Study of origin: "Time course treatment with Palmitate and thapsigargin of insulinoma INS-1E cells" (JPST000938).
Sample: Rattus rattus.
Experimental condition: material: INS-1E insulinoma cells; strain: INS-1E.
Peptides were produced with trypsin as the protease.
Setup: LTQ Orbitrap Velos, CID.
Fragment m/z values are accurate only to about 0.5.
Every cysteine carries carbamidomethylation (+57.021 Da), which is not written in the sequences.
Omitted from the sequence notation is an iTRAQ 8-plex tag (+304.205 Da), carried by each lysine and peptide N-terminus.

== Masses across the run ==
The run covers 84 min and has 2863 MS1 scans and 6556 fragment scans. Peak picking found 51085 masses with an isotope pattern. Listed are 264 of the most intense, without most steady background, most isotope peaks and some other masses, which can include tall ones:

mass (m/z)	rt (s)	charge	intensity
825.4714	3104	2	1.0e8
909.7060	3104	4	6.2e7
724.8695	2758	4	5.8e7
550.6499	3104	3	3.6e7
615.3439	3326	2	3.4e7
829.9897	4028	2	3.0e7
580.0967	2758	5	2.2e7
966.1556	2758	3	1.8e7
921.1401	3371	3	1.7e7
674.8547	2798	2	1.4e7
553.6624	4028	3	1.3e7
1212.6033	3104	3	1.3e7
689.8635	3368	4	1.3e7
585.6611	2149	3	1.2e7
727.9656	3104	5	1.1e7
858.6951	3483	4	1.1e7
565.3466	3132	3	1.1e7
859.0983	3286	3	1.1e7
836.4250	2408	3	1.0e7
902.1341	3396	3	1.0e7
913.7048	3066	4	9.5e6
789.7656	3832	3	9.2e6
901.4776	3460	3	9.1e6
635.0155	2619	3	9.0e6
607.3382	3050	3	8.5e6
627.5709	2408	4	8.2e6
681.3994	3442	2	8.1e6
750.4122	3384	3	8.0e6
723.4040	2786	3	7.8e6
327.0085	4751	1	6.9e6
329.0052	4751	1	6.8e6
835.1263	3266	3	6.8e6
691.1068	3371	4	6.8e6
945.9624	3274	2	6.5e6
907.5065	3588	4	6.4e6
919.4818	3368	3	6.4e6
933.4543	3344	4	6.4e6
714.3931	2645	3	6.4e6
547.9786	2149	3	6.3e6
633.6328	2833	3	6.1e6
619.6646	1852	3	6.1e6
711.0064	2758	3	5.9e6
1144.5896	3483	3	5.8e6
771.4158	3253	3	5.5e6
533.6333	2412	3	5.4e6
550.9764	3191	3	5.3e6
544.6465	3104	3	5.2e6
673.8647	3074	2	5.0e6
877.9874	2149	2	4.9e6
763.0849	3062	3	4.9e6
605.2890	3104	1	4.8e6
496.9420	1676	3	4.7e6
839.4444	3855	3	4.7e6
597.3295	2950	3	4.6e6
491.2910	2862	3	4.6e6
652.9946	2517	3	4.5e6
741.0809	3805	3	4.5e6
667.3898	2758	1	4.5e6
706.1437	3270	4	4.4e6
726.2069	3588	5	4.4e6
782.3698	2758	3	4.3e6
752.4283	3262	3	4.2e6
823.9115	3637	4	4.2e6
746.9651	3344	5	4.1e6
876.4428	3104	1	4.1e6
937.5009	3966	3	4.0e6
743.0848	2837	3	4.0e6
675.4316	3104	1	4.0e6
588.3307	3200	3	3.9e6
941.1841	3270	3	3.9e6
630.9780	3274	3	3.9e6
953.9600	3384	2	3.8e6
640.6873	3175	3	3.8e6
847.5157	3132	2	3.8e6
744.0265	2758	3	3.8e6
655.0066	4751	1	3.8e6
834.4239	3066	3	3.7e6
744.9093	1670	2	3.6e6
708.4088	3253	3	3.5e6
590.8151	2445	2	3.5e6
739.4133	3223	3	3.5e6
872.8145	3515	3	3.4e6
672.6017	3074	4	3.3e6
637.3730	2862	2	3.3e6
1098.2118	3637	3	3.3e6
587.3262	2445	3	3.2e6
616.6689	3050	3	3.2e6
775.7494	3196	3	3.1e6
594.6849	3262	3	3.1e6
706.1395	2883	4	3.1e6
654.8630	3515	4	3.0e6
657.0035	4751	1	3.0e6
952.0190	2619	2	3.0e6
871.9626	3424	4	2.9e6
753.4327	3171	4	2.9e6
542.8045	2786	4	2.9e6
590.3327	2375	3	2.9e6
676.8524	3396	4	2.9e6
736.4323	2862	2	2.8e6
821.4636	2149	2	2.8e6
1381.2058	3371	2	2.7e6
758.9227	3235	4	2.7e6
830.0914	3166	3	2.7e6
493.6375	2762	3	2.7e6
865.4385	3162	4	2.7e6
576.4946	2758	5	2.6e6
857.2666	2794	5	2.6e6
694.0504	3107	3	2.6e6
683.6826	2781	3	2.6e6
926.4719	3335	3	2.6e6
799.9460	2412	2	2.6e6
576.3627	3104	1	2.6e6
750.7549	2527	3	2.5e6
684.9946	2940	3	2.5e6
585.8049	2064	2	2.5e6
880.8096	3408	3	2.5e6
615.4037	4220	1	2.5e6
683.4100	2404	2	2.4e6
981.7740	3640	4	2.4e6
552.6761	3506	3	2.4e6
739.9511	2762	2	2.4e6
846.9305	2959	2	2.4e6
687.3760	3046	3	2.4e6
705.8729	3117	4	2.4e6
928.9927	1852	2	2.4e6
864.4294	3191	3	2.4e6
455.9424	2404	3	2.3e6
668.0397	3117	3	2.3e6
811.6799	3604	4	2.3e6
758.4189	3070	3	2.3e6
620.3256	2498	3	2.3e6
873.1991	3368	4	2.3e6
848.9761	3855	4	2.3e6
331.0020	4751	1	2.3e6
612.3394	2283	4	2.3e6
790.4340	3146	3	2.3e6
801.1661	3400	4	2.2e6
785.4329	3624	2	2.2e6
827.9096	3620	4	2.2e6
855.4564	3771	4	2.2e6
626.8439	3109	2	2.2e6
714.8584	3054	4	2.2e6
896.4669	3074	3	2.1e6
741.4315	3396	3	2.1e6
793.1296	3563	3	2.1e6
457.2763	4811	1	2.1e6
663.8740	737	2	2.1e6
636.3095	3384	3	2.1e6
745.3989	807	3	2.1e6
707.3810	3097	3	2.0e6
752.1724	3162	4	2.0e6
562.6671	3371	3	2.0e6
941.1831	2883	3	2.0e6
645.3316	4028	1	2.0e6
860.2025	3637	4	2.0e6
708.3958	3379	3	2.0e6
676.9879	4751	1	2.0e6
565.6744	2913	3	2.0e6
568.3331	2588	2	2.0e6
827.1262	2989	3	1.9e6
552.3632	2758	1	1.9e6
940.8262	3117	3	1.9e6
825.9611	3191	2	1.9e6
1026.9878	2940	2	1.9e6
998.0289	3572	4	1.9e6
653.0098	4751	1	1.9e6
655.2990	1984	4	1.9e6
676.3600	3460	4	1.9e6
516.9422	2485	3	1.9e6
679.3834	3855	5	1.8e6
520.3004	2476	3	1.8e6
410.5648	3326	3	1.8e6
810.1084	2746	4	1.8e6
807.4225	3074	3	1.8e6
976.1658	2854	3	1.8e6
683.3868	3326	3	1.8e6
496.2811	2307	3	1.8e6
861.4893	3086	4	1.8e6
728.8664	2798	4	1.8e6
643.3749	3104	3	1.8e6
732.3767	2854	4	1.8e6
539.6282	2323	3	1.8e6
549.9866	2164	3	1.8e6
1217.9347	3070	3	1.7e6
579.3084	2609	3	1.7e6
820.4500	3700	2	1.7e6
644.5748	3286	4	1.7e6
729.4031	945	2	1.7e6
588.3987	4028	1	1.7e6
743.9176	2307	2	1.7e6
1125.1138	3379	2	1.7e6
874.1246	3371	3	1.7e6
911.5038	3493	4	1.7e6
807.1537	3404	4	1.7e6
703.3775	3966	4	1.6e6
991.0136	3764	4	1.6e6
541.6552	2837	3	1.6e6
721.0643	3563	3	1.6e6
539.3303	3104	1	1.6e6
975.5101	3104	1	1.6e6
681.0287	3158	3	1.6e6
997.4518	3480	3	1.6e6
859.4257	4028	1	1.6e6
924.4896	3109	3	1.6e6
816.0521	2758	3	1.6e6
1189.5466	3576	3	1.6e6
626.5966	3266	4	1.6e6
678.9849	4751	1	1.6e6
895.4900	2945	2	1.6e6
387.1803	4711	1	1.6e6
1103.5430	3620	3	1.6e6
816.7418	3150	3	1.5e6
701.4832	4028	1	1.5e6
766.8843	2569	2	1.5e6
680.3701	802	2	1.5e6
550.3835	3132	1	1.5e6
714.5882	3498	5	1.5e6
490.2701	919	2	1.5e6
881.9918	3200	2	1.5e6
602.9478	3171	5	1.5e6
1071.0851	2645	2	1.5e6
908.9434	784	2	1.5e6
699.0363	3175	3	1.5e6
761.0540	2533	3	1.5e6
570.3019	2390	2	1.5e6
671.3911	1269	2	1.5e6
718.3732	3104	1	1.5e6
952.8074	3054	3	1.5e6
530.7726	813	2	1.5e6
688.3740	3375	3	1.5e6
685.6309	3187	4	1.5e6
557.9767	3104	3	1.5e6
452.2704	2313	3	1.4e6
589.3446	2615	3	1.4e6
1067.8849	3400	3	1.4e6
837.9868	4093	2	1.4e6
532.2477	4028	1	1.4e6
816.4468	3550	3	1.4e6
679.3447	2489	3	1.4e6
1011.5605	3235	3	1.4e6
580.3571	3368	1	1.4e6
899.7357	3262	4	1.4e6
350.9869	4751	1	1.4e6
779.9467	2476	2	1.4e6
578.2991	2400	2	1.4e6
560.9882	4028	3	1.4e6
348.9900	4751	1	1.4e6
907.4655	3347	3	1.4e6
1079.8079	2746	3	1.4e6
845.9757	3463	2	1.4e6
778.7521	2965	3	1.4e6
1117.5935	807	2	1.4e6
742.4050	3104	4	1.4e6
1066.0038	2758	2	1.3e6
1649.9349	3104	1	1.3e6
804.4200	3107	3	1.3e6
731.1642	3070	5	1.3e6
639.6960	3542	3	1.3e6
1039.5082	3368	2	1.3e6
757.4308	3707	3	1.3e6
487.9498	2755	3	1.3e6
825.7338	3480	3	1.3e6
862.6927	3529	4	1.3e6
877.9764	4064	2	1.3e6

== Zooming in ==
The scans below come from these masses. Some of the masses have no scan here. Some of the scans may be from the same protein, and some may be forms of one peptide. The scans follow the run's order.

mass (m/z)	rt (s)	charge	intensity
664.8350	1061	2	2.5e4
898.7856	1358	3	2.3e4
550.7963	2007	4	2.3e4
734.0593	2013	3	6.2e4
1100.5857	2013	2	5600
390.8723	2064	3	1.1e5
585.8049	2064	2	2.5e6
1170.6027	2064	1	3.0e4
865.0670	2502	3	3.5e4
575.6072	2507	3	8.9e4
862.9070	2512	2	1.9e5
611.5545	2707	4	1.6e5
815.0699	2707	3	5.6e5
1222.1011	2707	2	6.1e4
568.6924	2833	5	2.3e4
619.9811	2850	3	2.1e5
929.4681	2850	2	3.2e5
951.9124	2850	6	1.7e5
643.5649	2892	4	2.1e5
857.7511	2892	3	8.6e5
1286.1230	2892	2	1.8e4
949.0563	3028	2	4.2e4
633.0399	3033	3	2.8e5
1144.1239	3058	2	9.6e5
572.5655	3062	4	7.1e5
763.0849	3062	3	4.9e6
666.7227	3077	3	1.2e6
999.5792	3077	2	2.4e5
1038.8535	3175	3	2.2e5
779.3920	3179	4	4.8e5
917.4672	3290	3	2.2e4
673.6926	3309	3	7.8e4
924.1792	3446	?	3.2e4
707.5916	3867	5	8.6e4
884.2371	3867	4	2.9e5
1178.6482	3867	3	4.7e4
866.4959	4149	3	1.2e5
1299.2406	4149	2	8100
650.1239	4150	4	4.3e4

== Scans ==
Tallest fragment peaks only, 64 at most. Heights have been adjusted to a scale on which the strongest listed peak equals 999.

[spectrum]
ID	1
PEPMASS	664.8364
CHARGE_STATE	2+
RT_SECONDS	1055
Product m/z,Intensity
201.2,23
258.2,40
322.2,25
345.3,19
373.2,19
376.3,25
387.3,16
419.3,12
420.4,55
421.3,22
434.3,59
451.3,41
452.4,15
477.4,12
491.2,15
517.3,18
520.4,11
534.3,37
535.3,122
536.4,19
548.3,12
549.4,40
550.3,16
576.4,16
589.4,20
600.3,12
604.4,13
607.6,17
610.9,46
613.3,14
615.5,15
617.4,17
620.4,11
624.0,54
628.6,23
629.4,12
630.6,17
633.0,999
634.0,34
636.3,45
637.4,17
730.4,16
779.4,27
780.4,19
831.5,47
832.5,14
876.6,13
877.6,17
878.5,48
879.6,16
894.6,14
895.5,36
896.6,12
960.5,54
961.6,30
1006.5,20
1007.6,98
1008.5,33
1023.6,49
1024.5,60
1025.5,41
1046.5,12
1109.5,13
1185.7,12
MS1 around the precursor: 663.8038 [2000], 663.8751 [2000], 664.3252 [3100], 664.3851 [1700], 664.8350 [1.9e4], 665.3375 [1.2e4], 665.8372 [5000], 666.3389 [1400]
Assignments: y2 322.2 | y3 451.3 | y7 895.5 | b1 434.3 | b2 535.3 | b5 878.5 | b6 1007.6 | y3 13C 452.4 | b2 13C 536.4 | b5 13C 879.6 | y7 13C 896.6 | b6 13C 1008.5
Candidate peptides:
1) ETLTEEM[+15.9949]R 45%
2) another sequence or form 55%

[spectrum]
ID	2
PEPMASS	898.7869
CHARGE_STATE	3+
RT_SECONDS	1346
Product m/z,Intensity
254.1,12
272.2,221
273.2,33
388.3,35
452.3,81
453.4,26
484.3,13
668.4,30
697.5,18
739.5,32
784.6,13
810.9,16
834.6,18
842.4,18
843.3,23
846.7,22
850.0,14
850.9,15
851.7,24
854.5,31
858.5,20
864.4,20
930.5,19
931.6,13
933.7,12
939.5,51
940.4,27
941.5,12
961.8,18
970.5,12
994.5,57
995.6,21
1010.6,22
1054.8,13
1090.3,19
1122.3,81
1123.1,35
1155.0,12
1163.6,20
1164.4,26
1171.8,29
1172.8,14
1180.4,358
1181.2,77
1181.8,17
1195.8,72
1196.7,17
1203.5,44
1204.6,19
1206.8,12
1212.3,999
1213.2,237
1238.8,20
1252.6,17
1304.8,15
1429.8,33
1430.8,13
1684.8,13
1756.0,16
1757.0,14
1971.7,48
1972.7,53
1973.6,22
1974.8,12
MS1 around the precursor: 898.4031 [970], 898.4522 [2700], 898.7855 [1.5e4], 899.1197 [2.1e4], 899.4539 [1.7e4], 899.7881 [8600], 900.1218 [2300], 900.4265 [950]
Assignments: y2 272.2 | y9 939.5 | y10 1010.6 | y18²⁺ 1122.3 | b1 452.3 | b6 994.5 | b8 1252.6 | b9²⁺ 843.3 | b10 1756.0 | b17²⁺ 1212.3 | b1 13C 453.4 | y9 13C 940.4 | b6 13C 995.6 | b10 13C 1757.0
Candidate peptides:
1) M[+15.9949]PTQTDEEKAPSPAAEDPR 99%

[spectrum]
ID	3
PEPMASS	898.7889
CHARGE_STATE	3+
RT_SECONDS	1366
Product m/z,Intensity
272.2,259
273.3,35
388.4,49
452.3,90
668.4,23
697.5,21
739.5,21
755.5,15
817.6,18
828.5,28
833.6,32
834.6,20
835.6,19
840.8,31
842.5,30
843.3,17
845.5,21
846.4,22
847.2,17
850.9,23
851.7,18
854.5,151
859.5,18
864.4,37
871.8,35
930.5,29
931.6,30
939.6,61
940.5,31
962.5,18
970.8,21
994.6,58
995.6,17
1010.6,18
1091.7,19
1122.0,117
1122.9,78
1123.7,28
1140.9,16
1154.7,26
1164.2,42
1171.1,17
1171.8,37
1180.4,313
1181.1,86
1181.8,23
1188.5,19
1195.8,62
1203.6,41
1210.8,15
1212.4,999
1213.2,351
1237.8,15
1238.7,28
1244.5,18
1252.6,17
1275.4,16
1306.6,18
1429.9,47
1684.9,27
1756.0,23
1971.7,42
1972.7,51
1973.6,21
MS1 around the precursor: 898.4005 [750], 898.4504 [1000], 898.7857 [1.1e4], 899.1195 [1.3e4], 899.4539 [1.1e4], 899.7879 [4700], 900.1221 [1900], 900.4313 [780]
Same precursor as scan 2 and at about the same time. Recurring here: that scan's b1, b6, b10, b17²⁺, y2, y9, y10 and y18²⁺.
Assignments: y2 272.2 | y8 842.5 | y9 939.6 | y10 1010.6 | y13²⁺ 850.9 | y18²⁺ 1122.0 | b1 452.3 | b6 994.6 | b9 1684.9 | b10 1756.0 | b12²⁺ 970.8 | b16²⁺ 1154.7 | b17²⁺ 1212.4 | y8 13C 843.3 | y9 13C 940.5 | b6 13C 995.6
Candidate peptides:
1) M[+15.9949]PTQTDEEKAPSPAAEDPR 99%

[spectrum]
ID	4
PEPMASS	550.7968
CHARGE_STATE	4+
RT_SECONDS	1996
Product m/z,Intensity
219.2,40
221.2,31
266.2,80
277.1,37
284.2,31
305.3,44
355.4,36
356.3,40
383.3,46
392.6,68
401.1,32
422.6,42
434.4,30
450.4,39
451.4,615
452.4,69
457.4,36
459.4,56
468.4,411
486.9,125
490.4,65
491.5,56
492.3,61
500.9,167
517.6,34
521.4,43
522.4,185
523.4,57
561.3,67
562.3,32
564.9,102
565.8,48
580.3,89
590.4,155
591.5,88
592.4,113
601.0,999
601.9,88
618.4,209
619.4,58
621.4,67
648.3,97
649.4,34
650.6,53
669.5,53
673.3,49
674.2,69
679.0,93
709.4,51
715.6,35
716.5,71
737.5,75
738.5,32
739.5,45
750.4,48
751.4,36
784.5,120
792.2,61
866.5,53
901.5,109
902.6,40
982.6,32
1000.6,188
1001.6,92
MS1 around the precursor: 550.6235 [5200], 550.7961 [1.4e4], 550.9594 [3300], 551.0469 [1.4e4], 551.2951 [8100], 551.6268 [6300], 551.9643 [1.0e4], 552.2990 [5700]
Assignments: y1 451.4 | y2 580.3 | y3 709.4 | y5²⁺ 468.4 | y8²⁺ 601.0 | y9²⁺ 650.6 | y10²⁺ 679.0 | b2 490.4 | b3 561.3 | b4 618.4 | b7 901.5 | b8 1000.6 | b8²⁺ 500.9 | b8-H2O 982.6 | a4 590.4 | y1 13C 452.4 | b4 13C 619.4 | b7 13C 902.6 | b8 13C 1001.6
Candidate peptides:
1) GQAGPEGVPPAPEEEK 99%

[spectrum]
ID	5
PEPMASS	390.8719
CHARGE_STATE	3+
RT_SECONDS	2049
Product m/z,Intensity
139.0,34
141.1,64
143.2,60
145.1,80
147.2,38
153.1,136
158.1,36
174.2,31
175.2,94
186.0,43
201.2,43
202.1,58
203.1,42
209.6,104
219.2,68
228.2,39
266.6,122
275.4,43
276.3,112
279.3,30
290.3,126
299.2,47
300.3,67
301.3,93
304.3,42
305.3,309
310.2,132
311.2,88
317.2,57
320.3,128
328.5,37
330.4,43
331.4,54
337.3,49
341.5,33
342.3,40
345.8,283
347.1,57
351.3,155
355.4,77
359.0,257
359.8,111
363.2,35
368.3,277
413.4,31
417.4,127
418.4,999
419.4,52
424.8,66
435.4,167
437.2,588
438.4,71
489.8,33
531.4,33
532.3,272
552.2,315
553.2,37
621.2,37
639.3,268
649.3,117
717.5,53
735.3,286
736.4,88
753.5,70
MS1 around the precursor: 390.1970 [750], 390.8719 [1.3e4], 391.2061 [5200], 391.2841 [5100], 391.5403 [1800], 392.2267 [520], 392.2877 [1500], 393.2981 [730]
Assignments: y1 175.2 | y2 290.3 | y3 437.2 | y4 552.2 | y5 639.3 | y5²⁺ 320.3 | y6 753.5 | b1 418.4 | b2 532.3 | y1-NH3 158.1 | y6-H2O 735.3 | b4-H2O²⁺ 359.0 | b1 13C 419.4 | y3 13C 438.4 | y4 13C 553.2 | y6-H2O 13C 736.4
Candidate peptides:
1) LNSDFDR 99%

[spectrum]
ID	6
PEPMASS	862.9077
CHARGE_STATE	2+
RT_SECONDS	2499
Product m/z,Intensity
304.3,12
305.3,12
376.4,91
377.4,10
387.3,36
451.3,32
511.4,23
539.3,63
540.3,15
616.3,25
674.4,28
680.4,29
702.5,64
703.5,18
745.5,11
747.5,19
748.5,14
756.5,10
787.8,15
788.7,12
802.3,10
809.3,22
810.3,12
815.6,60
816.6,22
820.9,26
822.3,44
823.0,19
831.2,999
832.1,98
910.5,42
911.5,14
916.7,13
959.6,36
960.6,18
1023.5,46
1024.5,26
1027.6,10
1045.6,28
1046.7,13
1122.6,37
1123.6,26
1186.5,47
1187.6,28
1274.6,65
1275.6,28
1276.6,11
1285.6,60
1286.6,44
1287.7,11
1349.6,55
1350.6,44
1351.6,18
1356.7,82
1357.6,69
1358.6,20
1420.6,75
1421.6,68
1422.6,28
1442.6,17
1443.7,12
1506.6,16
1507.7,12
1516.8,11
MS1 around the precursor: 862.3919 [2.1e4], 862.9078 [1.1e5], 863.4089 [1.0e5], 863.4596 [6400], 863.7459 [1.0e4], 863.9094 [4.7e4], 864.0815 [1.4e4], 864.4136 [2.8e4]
Assignments: y3 451.3 | y5 680.4 | y6 809.3 | y7 910.5 | y8 1023.5 | y9 1186.5 | y10 1349.6 | b1 376.4 | b2 539.3 | b3 702.5 | b4 815.6 | b6 1045.6 | b8 1274.6 | b6-H2O 1027.6 | a2 511.4 | a3 674.4 | b1 13C 377.4 | b2 13C 540.3 | b3 13C 703.5 | y6 13C 810.3 | b4 13C 816.6 | y7 13C 911.5 | y8 13C 1024.5 | b6 13C 1046.7 | y9 13C 1187.6 | b8 13C 1275.6 | y10 13C 1350.6
Candidate peptides:
1) AYYLTENDM[+15.9949]ER 99%

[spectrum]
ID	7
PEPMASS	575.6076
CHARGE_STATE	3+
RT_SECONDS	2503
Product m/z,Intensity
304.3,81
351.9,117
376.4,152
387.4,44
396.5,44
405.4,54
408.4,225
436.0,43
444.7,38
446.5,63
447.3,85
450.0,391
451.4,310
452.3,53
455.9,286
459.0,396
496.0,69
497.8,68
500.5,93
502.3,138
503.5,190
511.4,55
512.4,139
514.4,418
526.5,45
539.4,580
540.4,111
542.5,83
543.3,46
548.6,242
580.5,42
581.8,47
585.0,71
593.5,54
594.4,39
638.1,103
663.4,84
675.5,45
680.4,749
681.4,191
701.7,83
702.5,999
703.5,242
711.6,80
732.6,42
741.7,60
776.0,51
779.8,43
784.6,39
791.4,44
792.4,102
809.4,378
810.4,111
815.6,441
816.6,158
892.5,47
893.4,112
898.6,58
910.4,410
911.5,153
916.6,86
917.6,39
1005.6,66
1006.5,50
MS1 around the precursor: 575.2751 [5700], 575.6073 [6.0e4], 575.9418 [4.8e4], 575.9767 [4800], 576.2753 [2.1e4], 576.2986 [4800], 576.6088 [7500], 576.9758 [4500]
The same neutral mass as scan 6, in a different charge state and at about the same time. Recurring here: that scan's b1, b2, b3, b4, y3, y5, y6 and y7.
Assignments: y2 304.3 | y3 451.4 | y5 680.4 | y6 809.4 | y6²⁺ 405.4 | y7 910.4 | y7²⁺ 455.9 | y8²⁺ 512.4 | y10²⁺ 675.5 | b1 376.4 | b2 539.4 | b3 702.5 | b3²⁺ 351.9 | b4 815.6 | b4²⁺ 408.4 | b5 916.6 | b5²⁺ 459.0 | b7²⁺ 580.5 | b8²⁺ 638.1 | b9²⁺ 711.6 | b10²⁺ 776.0 | y5-NH3 663.4 | y6-NH3 792.4 | y7-H2O 892.5 | y7-NH3 893.4 | y8-H2O 1005.6 | y8-H2O²⁺ 503.5 | b5-H2O 898.6 | b5-H2O²⁺ 450.0 | b6-H2O²⁺ 514.4 | a2 511.4 | y3 13C 452.3 | b2 13C 540.4 | y5 13C 681.4 | b3 13C 703.5 | y6 13C 810.4 | b4 13C 816.6 | y7 13C 911.5 | b5 13C 917.6
Candidate peptides:
1) AYYLTENDM[+15.9949]ER 99%

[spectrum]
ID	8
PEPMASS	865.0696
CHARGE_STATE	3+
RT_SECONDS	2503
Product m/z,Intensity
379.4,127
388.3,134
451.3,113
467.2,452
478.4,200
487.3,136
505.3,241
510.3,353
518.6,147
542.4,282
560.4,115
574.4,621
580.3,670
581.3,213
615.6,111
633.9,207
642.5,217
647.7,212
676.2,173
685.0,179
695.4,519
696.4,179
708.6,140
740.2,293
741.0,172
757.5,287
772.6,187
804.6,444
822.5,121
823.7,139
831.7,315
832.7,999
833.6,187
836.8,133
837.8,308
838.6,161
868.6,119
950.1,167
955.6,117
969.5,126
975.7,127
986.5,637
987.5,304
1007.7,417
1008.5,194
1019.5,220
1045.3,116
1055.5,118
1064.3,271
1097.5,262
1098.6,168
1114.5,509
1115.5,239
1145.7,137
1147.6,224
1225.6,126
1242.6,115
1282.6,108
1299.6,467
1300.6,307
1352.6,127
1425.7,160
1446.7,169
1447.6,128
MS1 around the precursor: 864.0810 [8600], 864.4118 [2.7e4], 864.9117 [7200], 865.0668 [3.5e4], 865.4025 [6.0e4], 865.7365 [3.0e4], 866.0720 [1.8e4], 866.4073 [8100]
Assignments: y3 467.2 | y4 580.3 | y5 695.4 | y7 986.5 | y8 1114.5 | y9 1242.6 | y10 1299.6 | y11 1446.7 | y16²⁺ 1045.3 | b2 505.3 | b3 642.5 | b4 757.5 | b4²⁺ 379.4 | b6 1019.5 | b6²⁺ 510.3 | b7 1147.6 | b7²⁺ 574.4 | b8²⁺ 647.7 | b9²⁺ 676.2 | b10²⁺ 740.2 | b11²⁺ 804.6 | b12²⁺ 868.6 | b13²⁺ 950.1 | b14²⁺ 1007.7 | b15²⁺ 1064.3 | b16²⁺ 1145.7 | y7-NH3 969.5 | y8-NH3 1097.5 | y9-NH3 1225.6 | y10-NH3 1282.6 | b2-H2O 487.3 | y4 13C 581.3 | y5 13C 696.4 | y7 13C 987.5 | y8-NH3 13C 1098.6 | y8 13C 1115.5 | y10 13C 1300.6 | y11 13C 1447.6
Candidate peptides:
1) TVHDM[+15.9949]DQFGQQQYDIYER 99%

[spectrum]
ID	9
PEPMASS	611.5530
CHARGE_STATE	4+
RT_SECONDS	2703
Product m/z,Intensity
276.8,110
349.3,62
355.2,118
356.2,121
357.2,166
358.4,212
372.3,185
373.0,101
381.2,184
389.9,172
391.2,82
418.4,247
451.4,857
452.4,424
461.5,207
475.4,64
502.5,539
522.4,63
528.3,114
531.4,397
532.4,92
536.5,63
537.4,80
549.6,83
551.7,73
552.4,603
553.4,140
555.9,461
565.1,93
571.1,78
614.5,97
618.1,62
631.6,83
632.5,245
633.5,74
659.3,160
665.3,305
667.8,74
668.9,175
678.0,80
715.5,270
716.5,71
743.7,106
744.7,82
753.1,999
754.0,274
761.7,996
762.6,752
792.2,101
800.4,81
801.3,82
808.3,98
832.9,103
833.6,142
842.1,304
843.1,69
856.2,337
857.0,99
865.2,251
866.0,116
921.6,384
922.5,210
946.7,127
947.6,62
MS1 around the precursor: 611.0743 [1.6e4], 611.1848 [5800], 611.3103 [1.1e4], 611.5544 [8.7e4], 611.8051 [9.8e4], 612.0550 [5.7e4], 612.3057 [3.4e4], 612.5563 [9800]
Assignments: y1 451.4 | y2 552.4 | y3 715.5 | y3²⁺ 358.4 | y8²⁺ 678.0 | y11²⁺ 842.1 | b1 418.4 | b2 531.4 | b3 632.5 | b5 921.6 | b11²⁺ 800.4 | b12²⁺ 865.2 | b13²⁺ 946.7 | b3-H2O 614.5 | b7-H2O²⁺ 536.5 | b12-H2O²⁺ 856.2 | y10²⁺ or b4 761.7 | b2 13C 532.4 | y2 13C 553.4 | b3 13C 633.5 | y3 13C 716.5 | b5 13C 922.5
Candidate peptides:
1) LLTECPAM[+15.9949]M[+15.9949]DTEYTK 99%

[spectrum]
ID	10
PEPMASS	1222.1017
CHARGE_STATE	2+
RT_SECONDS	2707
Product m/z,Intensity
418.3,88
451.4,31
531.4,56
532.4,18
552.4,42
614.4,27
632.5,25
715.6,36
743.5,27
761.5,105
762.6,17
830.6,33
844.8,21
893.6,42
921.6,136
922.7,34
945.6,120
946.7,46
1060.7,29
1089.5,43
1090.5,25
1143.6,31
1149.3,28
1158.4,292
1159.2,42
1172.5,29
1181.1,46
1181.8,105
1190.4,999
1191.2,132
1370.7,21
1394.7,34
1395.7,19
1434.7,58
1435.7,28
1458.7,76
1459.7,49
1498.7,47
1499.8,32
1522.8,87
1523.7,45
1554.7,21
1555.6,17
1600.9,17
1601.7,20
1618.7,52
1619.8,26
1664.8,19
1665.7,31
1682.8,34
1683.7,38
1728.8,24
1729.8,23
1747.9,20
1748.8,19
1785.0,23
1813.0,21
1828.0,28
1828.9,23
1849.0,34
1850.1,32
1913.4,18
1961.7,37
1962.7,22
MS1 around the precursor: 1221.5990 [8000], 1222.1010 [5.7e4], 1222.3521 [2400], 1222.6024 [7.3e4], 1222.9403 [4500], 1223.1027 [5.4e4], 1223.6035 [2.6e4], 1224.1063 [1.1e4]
Same neutral mass as scan 9, in a different charge state and at about the same time. Recurring here: scan 9's b1, b2, b3, b5, y1, y2 and y3.
Assignments: y1 451.4 | y2 552.4 | y3 715.6 | y5 945.6 | y6 1060.7 | y10 1522.8 | y11 1682.8 | b1 418.3 | b2 531.4 | b3 632.5 | b4 761.5 | b5 921.6 | b7 1089.5 | b10 1498.7 | b12 1728.8 | y11-H2O 1664.8 | y11-NH3 1665.7 | b3-H2O 614.4 | b4-H2O 743.5 | a5 893.6 | b2 13C 532.4 | b4 13C 762.6 | b5 13C 922.7 | y5 13C 946.7 | b7 13C 1090.5 | b10 13C 1499.8 | y10 13C 1523.7 | y11 13C 1683.7 | b12 13C 1729.8
Candidate peptides:
1) LLTECPAM[+15.9949]M[+15.9949]DTEYTK 99%

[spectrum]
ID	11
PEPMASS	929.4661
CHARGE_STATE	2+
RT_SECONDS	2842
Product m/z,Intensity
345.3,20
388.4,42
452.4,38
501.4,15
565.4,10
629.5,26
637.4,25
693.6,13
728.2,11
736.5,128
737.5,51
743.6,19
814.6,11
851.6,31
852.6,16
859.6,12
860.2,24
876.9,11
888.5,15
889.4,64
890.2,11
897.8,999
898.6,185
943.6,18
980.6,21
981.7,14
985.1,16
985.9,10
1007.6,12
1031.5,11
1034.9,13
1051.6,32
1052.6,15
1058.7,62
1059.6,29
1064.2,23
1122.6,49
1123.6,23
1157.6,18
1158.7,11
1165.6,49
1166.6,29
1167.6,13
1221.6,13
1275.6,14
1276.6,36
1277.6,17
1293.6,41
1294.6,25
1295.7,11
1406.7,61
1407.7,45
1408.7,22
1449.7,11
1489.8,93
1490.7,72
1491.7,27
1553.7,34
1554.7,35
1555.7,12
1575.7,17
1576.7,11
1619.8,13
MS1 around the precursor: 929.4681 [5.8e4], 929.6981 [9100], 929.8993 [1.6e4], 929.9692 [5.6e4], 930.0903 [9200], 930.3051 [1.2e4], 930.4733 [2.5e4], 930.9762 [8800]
Assignments: y3 345.3 | y5 637.4 | y6 736.5 | y7 851.6 | y8 980.6 | y9 1051.6 | y10 1165.6 | y11 1293.6 | y12 1406.7 | b1 452.4 | b7 1122.6 | y11-NH3 1276.6 | y6 13C 737.5 | y7 13C 852.6 | y8 13C 981.7 | y9 13C 1052.6 | b7 13C 1123.6 | y10 13C 1166.6 | y11-NH3 13C 1277.6 | y11 13C 1294.6 | y12 13C 1407.7
Candidate peptides:
1) M[+15.9949]IQNAEDVYEAVR 99%

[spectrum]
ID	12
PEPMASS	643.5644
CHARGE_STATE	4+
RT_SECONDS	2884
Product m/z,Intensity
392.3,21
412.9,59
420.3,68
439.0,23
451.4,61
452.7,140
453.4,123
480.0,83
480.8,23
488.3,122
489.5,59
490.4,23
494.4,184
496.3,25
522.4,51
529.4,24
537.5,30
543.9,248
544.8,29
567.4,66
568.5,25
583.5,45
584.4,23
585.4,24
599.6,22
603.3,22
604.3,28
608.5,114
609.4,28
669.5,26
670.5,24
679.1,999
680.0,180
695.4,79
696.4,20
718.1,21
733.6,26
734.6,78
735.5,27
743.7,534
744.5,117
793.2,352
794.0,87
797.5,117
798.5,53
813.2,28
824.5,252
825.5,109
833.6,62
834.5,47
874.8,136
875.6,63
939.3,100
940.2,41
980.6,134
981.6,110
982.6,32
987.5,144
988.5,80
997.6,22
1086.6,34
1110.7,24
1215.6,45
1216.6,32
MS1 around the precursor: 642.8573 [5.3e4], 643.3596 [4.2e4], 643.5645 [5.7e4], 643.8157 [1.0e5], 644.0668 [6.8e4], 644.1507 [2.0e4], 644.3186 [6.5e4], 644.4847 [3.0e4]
Assignments: y8²⁺ 480.0 | y9²⁺ 537.5 | y12²⁺ 679.1 | y13²⁺ 743.7 | y14²⁺ 793.2 | y15²⁺ 874.8 | y16²⁺ 939.3 | b1 420.3 | b2 567.4 | b3 695.4 | b4 824.5 | b5 987.5 | b5²⁺ 494.4 | b6 1086.6 | b6²⁺ 543.9 | b7 1215.6 | b7²⁺ 608.5 | a1 392.3 | b2 13C 568.5 | b4 13C 825.5 | b5 13C 988.5 | b7 13C 1216.6
Candidate peptides:
1) DFQEYVEPGEDFPASPQRR 99%

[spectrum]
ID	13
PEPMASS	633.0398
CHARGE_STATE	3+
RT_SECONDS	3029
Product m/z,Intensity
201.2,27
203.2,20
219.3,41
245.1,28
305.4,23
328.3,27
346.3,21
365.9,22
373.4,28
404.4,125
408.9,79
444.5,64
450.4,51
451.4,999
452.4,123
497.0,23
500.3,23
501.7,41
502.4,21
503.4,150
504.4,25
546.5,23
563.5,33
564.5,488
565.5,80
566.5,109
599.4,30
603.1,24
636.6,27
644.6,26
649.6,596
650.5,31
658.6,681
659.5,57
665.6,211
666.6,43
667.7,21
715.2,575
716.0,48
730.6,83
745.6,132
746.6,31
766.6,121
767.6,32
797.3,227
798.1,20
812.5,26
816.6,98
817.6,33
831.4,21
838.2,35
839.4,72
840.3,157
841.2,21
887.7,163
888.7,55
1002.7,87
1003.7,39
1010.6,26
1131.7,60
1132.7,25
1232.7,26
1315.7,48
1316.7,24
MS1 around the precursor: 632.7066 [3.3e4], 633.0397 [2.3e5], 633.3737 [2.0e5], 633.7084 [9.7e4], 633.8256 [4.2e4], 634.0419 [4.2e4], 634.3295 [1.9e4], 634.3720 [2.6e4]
Assignments: y1 451.4 | y2 564.5 | y3 665.6 | y4 766.6 | y6 1010.6 | b1 404.4 | b2 503.4 | b4 745.6 | b5 816.6 | b6 887.7 | b6²⁺ 444.5 | b7 1002.7 | b8 1131.7 | b8²⁺ 566.5 | b9 1232.7 | y2-H2O 546.5 | b10-H2O²⁺ 658.6 | b11-H2O²⁺ 715.2 | y1 13C 452.4 | b2 13C 504.4 | y2 13C 565.5 | y3 13C 666.6 | b4 13C 746.6 | y4 13C 767.6 | b5 13C 817.6 | b6 13C 888.7 | b7 13C 1003.7 | b8 13C 1132.7
Candidate peptides:
1) VVLEAADETTLK 99%

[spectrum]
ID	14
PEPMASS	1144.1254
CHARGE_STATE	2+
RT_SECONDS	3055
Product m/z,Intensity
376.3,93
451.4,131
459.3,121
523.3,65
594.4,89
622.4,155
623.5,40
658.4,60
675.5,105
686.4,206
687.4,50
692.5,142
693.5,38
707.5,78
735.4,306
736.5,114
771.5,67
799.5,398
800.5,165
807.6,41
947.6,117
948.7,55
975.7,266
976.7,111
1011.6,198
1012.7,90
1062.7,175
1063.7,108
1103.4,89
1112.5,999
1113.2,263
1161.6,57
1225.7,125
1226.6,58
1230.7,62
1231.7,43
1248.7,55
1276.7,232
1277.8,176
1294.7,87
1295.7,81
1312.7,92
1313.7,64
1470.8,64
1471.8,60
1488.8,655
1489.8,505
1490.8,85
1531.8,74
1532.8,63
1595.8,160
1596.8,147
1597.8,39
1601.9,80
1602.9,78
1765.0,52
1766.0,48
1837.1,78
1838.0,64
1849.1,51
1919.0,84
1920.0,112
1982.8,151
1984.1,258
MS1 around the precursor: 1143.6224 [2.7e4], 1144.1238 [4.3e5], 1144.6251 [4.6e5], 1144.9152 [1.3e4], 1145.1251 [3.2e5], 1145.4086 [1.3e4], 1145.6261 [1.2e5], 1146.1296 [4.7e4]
Assignments: y1 451.4 | y3 692.5 | y4 807.6 | y6 975.7 | y7 1062.7 | y9 1276.7 | y11 1488.8 | y12 1601.9 | y13 1765.0 | b1 376.3 | b2 523.3 | b3 686.4 | b4 799.5 | b6 1011.6 | b7 1112.5 | b8 1225.7 | b9 1312.7 | b12 1595.8 | b14 1837.1 | y3-NH3 675.5 | y11-H2O 1470.8 | y14-H2O²⁺ 947.6 | b9-H2O 1294.7 | a3 658.4 | a4 771.5 | b3 13C 687.4 | y3 13C 693.5 | b4 13C 800.5 | y6 13C 976.7 | b6 13C 1012.7 | y7 13C 1063.7 | b8 13C 1226.6 | y9 13C 1277.8 | b9-H2O 13C 1295.7 | b9 13C 1313.7 | y11 13C 1489.8 | b12 13C 1596.8 | y12 13C 1602.9 | y13 13C 1766.0 | b14 13C 1838.0
Candidate peptides:
1) AM[+15.9949]YLPDTLSPADQLK 99%

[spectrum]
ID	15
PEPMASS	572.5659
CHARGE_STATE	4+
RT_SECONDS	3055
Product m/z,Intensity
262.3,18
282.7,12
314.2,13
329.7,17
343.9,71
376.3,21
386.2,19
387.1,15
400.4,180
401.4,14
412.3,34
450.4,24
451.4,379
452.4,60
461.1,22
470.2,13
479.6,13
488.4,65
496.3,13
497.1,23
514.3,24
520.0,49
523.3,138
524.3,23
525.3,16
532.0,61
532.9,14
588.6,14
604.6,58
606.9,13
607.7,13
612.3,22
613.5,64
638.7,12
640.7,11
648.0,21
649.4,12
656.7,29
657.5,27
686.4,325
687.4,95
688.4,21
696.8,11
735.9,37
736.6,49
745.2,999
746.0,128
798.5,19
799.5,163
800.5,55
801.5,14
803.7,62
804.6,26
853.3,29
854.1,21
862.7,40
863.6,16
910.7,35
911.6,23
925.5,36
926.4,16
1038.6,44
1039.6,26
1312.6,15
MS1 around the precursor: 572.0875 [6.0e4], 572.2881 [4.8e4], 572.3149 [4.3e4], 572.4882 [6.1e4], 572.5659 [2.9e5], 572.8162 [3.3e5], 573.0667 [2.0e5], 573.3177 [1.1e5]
The same neutral mass as scan 14, in a different charge state and at about the same time. Shared peaks include scan 14's b1, b2, b3, b4 and y1.
Assignments: y1 451.4 | y6²⁺ 488.4 | y7²⁺ 532.0 | y11²⁺ 745.2 | b1 376.3 | b2 523.3 | b3 686.4 | b4 799.5 | b4²⁺ 400.4 | b8²⁺ 613.5 | b13²⁺ 862.7 | y11-H2O²⁺ 735.9 | b8-H2O²⁺ 604.6 | b9-H2O²⁺ 648.0 | y1 13C 452.4 | b2 13C 524.3 | b3 13C 687.4 | b4 13C 800.5
Candidate peptides:
1) AM[+15.9949]YLPDTLSPADQLK 99%

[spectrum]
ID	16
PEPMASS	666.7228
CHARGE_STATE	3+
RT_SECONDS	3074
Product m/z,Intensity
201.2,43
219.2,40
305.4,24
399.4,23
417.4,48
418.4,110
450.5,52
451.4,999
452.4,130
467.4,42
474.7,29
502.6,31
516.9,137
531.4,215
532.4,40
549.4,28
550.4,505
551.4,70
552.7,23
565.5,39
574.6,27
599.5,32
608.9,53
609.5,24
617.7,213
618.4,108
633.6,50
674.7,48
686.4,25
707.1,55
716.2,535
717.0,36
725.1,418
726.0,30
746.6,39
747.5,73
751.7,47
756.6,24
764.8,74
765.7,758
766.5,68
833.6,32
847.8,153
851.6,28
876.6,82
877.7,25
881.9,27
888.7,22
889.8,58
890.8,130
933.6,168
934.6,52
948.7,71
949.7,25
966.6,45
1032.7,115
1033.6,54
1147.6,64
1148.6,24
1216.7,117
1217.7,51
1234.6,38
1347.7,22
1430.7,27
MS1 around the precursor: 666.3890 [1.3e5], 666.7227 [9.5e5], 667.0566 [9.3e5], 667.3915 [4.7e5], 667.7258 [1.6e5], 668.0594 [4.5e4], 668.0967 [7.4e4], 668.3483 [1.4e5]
Assignments: y1 451.4 | y2 550.4 | y5 851.6 | y6 966.6 | b1 418.4 | b2 531.4 | b5 876.6 | b6 933.6 | b6²⁺ 467.4 | b7 1032.7 | b7²⁺ 516.9 | b8 1147.6 | b8²⁺ 574.6 | b9 1234.6 | b10 1347.7 | b10²⁺ 674.7 | b11²⁺ 725.1 | y3-H2O 633.6 | y4-H2O 746.6 | y5-H2O 833.6 | y6-H2O 948.7 | b8-H2O²⁺ 565.5 | b9-H2O 1216.7 | b9-H2O²⁺ 608.9 | b11-H2O²⁺ 716.2 | b12-H2O²⁺ 765.7 | b9²⁺ or y9-H2O²⁺ 617.7 | y1 13C 452.4 | y2 13C 551.4 | b5 13C 877.7 | b6 13C 934.6 | y6-H2O 13C 949.7 | b7 13C 1033.6 | b8 13C 1148.6 | b9-H2O 13C 1217.7
Candidate peptides:
1) LISEEGVDSLTVK 99%

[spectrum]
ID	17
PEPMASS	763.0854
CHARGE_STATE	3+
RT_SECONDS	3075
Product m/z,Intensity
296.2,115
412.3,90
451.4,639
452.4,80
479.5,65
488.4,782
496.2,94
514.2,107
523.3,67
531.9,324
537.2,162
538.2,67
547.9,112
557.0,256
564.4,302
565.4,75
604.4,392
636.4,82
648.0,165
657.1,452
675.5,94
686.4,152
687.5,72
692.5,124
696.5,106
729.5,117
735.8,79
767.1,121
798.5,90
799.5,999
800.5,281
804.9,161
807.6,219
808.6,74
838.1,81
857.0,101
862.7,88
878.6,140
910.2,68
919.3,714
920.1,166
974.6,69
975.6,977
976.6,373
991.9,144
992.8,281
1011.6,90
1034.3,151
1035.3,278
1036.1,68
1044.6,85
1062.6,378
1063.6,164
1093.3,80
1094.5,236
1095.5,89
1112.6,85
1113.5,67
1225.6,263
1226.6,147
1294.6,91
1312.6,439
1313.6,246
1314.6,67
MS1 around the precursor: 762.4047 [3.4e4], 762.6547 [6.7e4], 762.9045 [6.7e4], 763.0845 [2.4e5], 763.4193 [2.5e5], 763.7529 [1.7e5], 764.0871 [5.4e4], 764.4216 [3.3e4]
Same neutral mass as scan 15, at another charge and at about the same time. Shared peaks include scan 15's b2, b3, b4, b13²⁺, y1, y6²⁺ and y7²⁺.
Assignments: y1 451.4 | y2 564.4 | y3 692.5 | y4 807.6 | y5 878.6 | y6 975.6 | y6²⁺ 488.4 | y7 1062.6 | y7²⁺ 531.9 | b2 523.3 | b3 686.4 | b4 799.5 | b6 1011.6 | b7 1112.6 | b7²⁺ 557.0 | b8 1225.6 | b9 1312.6 | b9²⁺ 657.1 | b12²⁺ 798.5 | b13²⁺ 862.7 | b14²⁺ 919.3 | y3-NH3 675.5 | y7-H2O 1044.6 | b7-H2O²⁺ 547.9 | b8-H2O²⁺ 604.4 | b9-H2O²⁺ 648.0 | b14-H2O²⁺ 910.2 | y10²⁺ or b10-H2O²⁺ 696.5 | y1 13C 452.4 | y2 13C 565.4 | b4 13C 800.5 | y4 13C 808.6 | y6 13C 976.6 | y7 13C 1063.6 | b7 13C 1113.5 | b8 13C 1226.6 | b9 13C 1313.6
Candidate peptides:
1) AM[+15.9949]YLPDTLSPADQLK 99%

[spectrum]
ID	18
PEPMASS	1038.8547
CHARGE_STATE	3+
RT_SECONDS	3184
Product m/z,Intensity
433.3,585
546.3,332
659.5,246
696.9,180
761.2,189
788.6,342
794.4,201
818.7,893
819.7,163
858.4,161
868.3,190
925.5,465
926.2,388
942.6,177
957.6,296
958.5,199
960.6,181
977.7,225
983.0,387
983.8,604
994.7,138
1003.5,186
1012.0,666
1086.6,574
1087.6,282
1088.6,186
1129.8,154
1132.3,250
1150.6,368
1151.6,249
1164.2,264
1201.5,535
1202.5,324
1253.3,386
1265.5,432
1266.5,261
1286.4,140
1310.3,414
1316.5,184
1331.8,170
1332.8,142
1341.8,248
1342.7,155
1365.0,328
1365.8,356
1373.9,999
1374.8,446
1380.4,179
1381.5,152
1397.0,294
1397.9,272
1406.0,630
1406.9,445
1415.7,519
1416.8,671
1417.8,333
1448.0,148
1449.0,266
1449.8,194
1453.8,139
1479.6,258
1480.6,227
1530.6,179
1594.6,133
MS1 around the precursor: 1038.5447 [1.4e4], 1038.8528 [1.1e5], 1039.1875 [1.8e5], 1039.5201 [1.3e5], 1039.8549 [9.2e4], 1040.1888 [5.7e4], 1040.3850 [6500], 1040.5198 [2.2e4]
Assignments: y7 858.4 | y9 1150.6 | y10 1265.5 | y11 1380.4 | y12 1479.6 | y13 1594.6 | y17²⁺ 1164.2 | y20²⁺ 1341.8 | b1 433.3 | b2 546.3 | b3 659.5 | b4 788.6 | b6 960.6 | b7²⁺ 696.9 | b8²⁺ 761.2 | b9²⁺ 818.7 | b10²⁺ 868.3 | b11²⁺ 925.5 | b12²⁺ 983.0 | b17²⁺ 1310.3 | y8-H2O 1003.5 | b6-H2O 942.6 | y9 13C 1151.6 | y10 13C 1266.5 | y11 13C 1381.5 | y12 13C 1480.6
Candidate peptides:
1) QIIETAKQDVDDEYSM[+15.9949]QYSAR 99%

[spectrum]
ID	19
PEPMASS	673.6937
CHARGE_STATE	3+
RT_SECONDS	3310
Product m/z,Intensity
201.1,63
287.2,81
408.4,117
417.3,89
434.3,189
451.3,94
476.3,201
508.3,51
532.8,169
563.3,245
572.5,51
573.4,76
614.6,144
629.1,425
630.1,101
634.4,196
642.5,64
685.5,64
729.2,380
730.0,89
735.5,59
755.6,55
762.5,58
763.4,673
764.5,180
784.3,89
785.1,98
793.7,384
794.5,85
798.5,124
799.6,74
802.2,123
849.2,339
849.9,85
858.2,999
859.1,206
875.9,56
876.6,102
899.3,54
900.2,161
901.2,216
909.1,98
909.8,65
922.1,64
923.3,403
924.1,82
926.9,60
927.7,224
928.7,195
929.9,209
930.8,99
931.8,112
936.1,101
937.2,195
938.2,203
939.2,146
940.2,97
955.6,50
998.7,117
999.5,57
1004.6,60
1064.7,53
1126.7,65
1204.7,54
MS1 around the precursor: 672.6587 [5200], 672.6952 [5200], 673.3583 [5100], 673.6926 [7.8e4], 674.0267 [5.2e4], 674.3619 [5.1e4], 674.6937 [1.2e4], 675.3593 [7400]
Assignments: y3 417.3 | y4 573.4 | y6²⁺ 408.4 | y8²⁺ 508.3 | y9²⁺ 572.5 | y10²⁺ 629.1 | y12²⁺ 729.2 | y13²⁺ 793.7 | b1 434.3 | b2 563.3 | b3 634.4 | b4 763.4 | b5 876.6 | b6 1004.6 | b8 1204.7 | b11²⁺ 802.2 | b12²⁺ 858.2 | b13²⁺ 923.3 | y6-NH3 798.5 | y9-NH3 1126.7 | a4 735.5 | y4²⁺ or y2-NH3 287.2 | b4 13C 764.5 | y6-NH3 13C 799.6
Candidate peptides:
1) EEAEIQAELERLER 99%

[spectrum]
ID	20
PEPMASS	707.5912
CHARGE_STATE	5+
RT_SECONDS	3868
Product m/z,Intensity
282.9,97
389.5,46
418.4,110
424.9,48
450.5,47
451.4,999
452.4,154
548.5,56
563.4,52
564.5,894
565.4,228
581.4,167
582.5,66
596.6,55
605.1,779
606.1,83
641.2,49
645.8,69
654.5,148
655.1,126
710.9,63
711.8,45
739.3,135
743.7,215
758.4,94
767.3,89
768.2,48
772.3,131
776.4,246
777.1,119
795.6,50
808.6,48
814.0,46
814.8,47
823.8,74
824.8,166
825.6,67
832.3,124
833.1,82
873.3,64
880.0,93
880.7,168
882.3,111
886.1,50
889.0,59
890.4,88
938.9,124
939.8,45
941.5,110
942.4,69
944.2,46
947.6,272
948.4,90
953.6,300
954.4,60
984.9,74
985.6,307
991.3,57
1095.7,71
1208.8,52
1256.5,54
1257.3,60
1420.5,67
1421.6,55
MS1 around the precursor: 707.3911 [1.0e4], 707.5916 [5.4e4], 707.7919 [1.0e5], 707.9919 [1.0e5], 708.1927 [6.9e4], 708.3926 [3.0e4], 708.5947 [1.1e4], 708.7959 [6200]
Assignments: y1 451.4 | y2 564.5 | y2²⁺ 282.9 | y9²⁺ 641.2 | y11²⁺ 758.4 | y14²⁺ 944.2 | y18³⁺ 776.4 | y21³⁺ 890.4 | y24³⁺ 985.6 | b1 418.4 | b2 581.4 | b4 795.6 | b7 1095.7 | b8 1208.8 | b8²⁺ 605.1 | b9²⁺ 654.5 | b12²⁺ 824.8 | b19²⁺ 1256.5 | b2-H2O 563.4 | y13²⁺ or b13-H2O²⁺ 880.0 | a6 or b23³⁺ 953.6 | y1 13C 452.4 | y2 13C 565.4 | b2 13C 582.5
Candidate peptides:
1) IYLTADNLVLNLQDESFTRGSDSLIK 99%

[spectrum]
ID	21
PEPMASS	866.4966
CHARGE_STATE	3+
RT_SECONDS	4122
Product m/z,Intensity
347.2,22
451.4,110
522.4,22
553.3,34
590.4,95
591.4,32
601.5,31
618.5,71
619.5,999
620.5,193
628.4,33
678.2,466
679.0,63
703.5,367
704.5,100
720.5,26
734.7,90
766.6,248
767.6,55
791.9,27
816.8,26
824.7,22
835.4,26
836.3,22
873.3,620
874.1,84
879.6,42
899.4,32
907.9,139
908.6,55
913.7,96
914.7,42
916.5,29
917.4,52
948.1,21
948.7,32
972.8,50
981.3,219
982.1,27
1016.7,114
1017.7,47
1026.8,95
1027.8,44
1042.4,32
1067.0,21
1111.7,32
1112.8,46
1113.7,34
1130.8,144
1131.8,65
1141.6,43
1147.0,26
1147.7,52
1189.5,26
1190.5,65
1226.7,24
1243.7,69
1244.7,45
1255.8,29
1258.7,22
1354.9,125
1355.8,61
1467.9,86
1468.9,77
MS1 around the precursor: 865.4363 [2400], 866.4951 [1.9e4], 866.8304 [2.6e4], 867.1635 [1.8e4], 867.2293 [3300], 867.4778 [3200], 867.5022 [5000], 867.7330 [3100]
Assignments: y1 451.4 | y2 522.4 | y3 619.5 | y4 766.6 | y6 1016.7 | y7 1130.8 | y14²⁺ 948.1 | b3 590.4 | b4 703.5 | b6 913.7 | b7 1026.8 | b8 1141.6 | b9 1255.8 | b9²⁺ 628.4 | b10 1354.9 | b10²⁺ 678.2 | b11 1467.9 | b11²⁺ 734.7 | b13²⁺ 873.3 | y3-H2O 601.5 | b14-H2O²⁺ 907.9 | b15-H2O²⁺ 981.3 | b3 13C 591.4 | y3 13C 620.5 | b4 13C 704.5 | y4 13C 767.6 | b6 13C 914.7 | y6 13C 1017.7 | b7 13C 1027.8 | y7 13C 1131.8 | b10 13C 1355.8 | b11 13C 1468.9
Candidate peptides:
1) GLDIPLLDNVINYSFPAK 99%

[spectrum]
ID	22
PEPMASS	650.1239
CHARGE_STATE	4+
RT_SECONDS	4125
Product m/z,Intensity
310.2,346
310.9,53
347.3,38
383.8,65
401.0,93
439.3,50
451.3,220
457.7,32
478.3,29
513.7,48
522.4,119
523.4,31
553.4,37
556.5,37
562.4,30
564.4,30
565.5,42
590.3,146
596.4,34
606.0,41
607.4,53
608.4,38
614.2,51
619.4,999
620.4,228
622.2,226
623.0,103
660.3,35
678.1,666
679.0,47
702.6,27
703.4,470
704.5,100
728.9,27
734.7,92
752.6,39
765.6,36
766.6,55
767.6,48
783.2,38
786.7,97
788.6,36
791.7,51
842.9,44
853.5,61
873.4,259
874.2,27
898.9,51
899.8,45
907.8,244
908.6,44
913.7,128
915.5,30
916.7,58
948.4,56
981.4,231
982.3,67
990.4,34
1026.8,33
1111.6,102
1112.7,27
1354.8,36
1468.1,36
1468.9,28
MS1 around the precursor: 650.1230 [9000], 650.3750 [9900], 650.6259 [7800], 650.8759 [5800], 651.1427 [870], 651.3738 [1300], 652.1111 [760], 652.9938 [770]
The same neutral mass as scan 21, in a different charge state and at about the same time. Shared peaks include scan 21's b10, b10²⁺, b11²⁺, b13²⁺, y1, y2, y3 and y4.
Assignments: y1 451.3 | y2 522.4 | y3 619.4 | y3²⁺ 310.2 | y4 766.6 | y4²⁺ 383.8 | y5 853.5 | y10²⁺ 728.9 | y11²⁺ 786.7 | b3 590.3 | b4 703.4 | b5²⁺ 401.0 | b6 913.7 | b7 1026.8 | b10 1354.8 | b10²⁺ 678.1 | b11²⁺ 734.7 | b12²⁺ 791.7 | b13²⁺ 873.4 | b14²⁺ 916.7 | b14-H2O²⁺ 907.8 | b15-H2O²⁺ 981.4 | a3 562.4 | y2 13C 523.4 | y3 13C 620.4 | b4 13C 704.5
Candidate peptides:
1) GLDIPLLDNVINYSFPAK 99%

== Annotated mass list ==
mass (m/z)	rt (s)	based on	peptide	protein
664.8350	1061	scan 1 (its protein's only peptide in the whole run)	ETLTEEM[+15.9949]R (only a guess)	Ppp1r21, if the peptide is right (rests on one peptide)
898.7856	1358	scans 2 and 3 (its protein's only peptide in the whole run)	M[+15.9949]PTQTDEEKAPSPAAEDPR	Mta3 (rests on one peptide)
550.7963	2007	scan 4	GQAGPEGVPPAPEEEK	Hyou1
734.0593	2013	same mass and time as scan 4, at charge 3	GQAGPEGVPPAPEEEK	Hyou1
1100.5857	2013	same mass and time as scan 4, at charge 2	GQAGPEGVPPAPEEEK	Hyou1
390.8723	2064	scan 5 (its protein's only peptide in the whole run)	LNSDFDR	Me1 (rests on one peptide)
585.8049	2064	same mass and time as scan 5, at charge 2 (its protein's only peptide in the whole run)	LNSDFDR	Me1 (rests on one peptide)
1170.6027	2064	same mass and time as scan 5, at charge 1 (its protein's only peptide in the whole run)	LNSDFDR	Me1 (rests on one peptide)
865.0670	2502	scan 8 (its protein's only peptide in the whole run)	TVHDM[+15.9949]DQFGQQQYDIYER	Pkp4 (rests on one peptide)
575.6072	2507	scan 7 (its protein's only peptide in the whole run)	AYYLTENDM[+15.9949]ER	Vps50 (rests on one peptide)
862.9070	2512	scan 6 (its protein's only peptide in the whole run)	AYYLTENDM[+15.9949]ER	Vps50 (rests on one peptide)
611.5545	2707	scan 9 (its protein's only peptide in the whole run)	LLTECPAM[+15.9949]M[+15.9949]DTEYTK	Cse1l (rests on one peptide)
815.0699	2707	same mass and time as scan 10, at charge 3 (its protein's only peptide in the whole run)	LLTECPAM[+15.9949]M[+15.9949]DTEYTK	Cse1l (rests on one peptide)
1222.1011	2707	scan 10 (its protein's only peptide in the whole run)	LLTECPAM[+15.9949]M[+15.9949]DTEYTK	Cse1l (rests on one peptide)
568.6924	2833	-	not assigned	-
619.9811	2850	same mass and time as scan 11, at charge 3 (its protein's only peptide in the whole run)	M[+15.9949]IQNAEDVYEAVR	Htra2 (rests on one peptide)
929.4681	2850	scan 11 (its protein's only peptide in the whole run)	M[+15.9949]IQNAEDVYEAVR	Htra2 (rests on one peptide)
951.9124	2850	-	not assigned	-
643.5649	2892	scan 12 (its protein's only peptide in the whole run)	DFQEYVEPGEDFPASPQRR	Dync1li1 (rests on one peptide)
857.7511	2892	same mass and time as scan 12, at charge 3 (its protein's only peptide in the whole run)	DFQEYVEPGEDFPASPQRR	Dync1li1 (rests on one peptide)
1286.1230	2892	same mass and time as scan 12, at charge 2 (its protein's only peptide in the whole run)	DFQEYVEPGEDFPASPQRR	Dync1li1 (rests on one peptide)
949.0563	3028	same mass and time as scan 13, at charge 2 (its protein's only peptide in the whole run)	VVLEAADETTLK	Ptrhd1 (rests on one peptide)
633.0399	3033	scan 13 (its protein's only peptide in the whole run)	VVLEAADETTLK	Ptrhd1 (rests on one peptide)
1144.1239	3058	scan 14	AM[+15.9949]YLPDTLSPADQLK	Letm1
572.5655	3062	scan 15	AM[+15.9949]YLPDTLSPADQLK	Letm1
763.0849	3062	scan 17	AM[+15.9949]YLPDTLSPADQLK	Letm1
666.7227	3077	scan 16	LISEEGVDSLTVK	Letm1
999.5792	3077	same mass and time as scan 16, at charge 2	LISEEGVDSLTVK	Letm1
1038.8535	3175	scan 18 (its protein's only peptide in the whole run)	QIIETAKQDVDDEYSM[+15.9949]QYSAR	Smarca2 (rests on one peptide)
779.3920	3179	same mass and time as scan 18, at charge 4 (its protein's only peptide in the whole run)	QIIETAKQDVDDEYSM[+15.9949]QYSAR	Smarca2 (rests on one peptide)
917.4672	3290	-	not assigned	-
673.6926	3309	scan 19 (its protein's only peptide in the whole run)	EEAEIQAELERLER	Tlk1 (rests on one peptide)
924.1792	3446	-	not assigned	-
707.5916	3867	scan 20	IYLTADNLVLNLQDESFTRGSDSLIK	Phb2
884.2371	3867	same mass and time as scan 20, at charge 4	IYLTADNLVLNLQDESFTRGSDSLIK	Phb2
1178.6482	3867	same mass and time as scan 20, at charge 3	IYLTADNLVLNLQDESFTRGSDSLIK	Phb2
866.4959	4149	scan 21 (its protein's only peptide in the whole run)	GLDIPLLDNVINYSFPAK	Ddx54 (rests on one peptide)
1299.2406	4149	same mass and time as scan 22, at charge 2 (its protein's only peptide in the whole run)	GLDIPLLDNVINYSFPAK	Ddx54 (rests on one peptide)
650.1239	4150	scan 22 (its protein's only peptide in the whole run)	GLDIPLLDNVINYSFPAK	Ddx54 (rests on one peptide)

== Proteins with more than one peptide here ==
- Scans 14, 15, 16 and 17: 2 peptides of Mitochondrial proton/calcium exchanger protein (Letm1, Q5XIN6, Rattus norvegicus). These scans cover residues 360-372 and 419-433 of its 739 residues.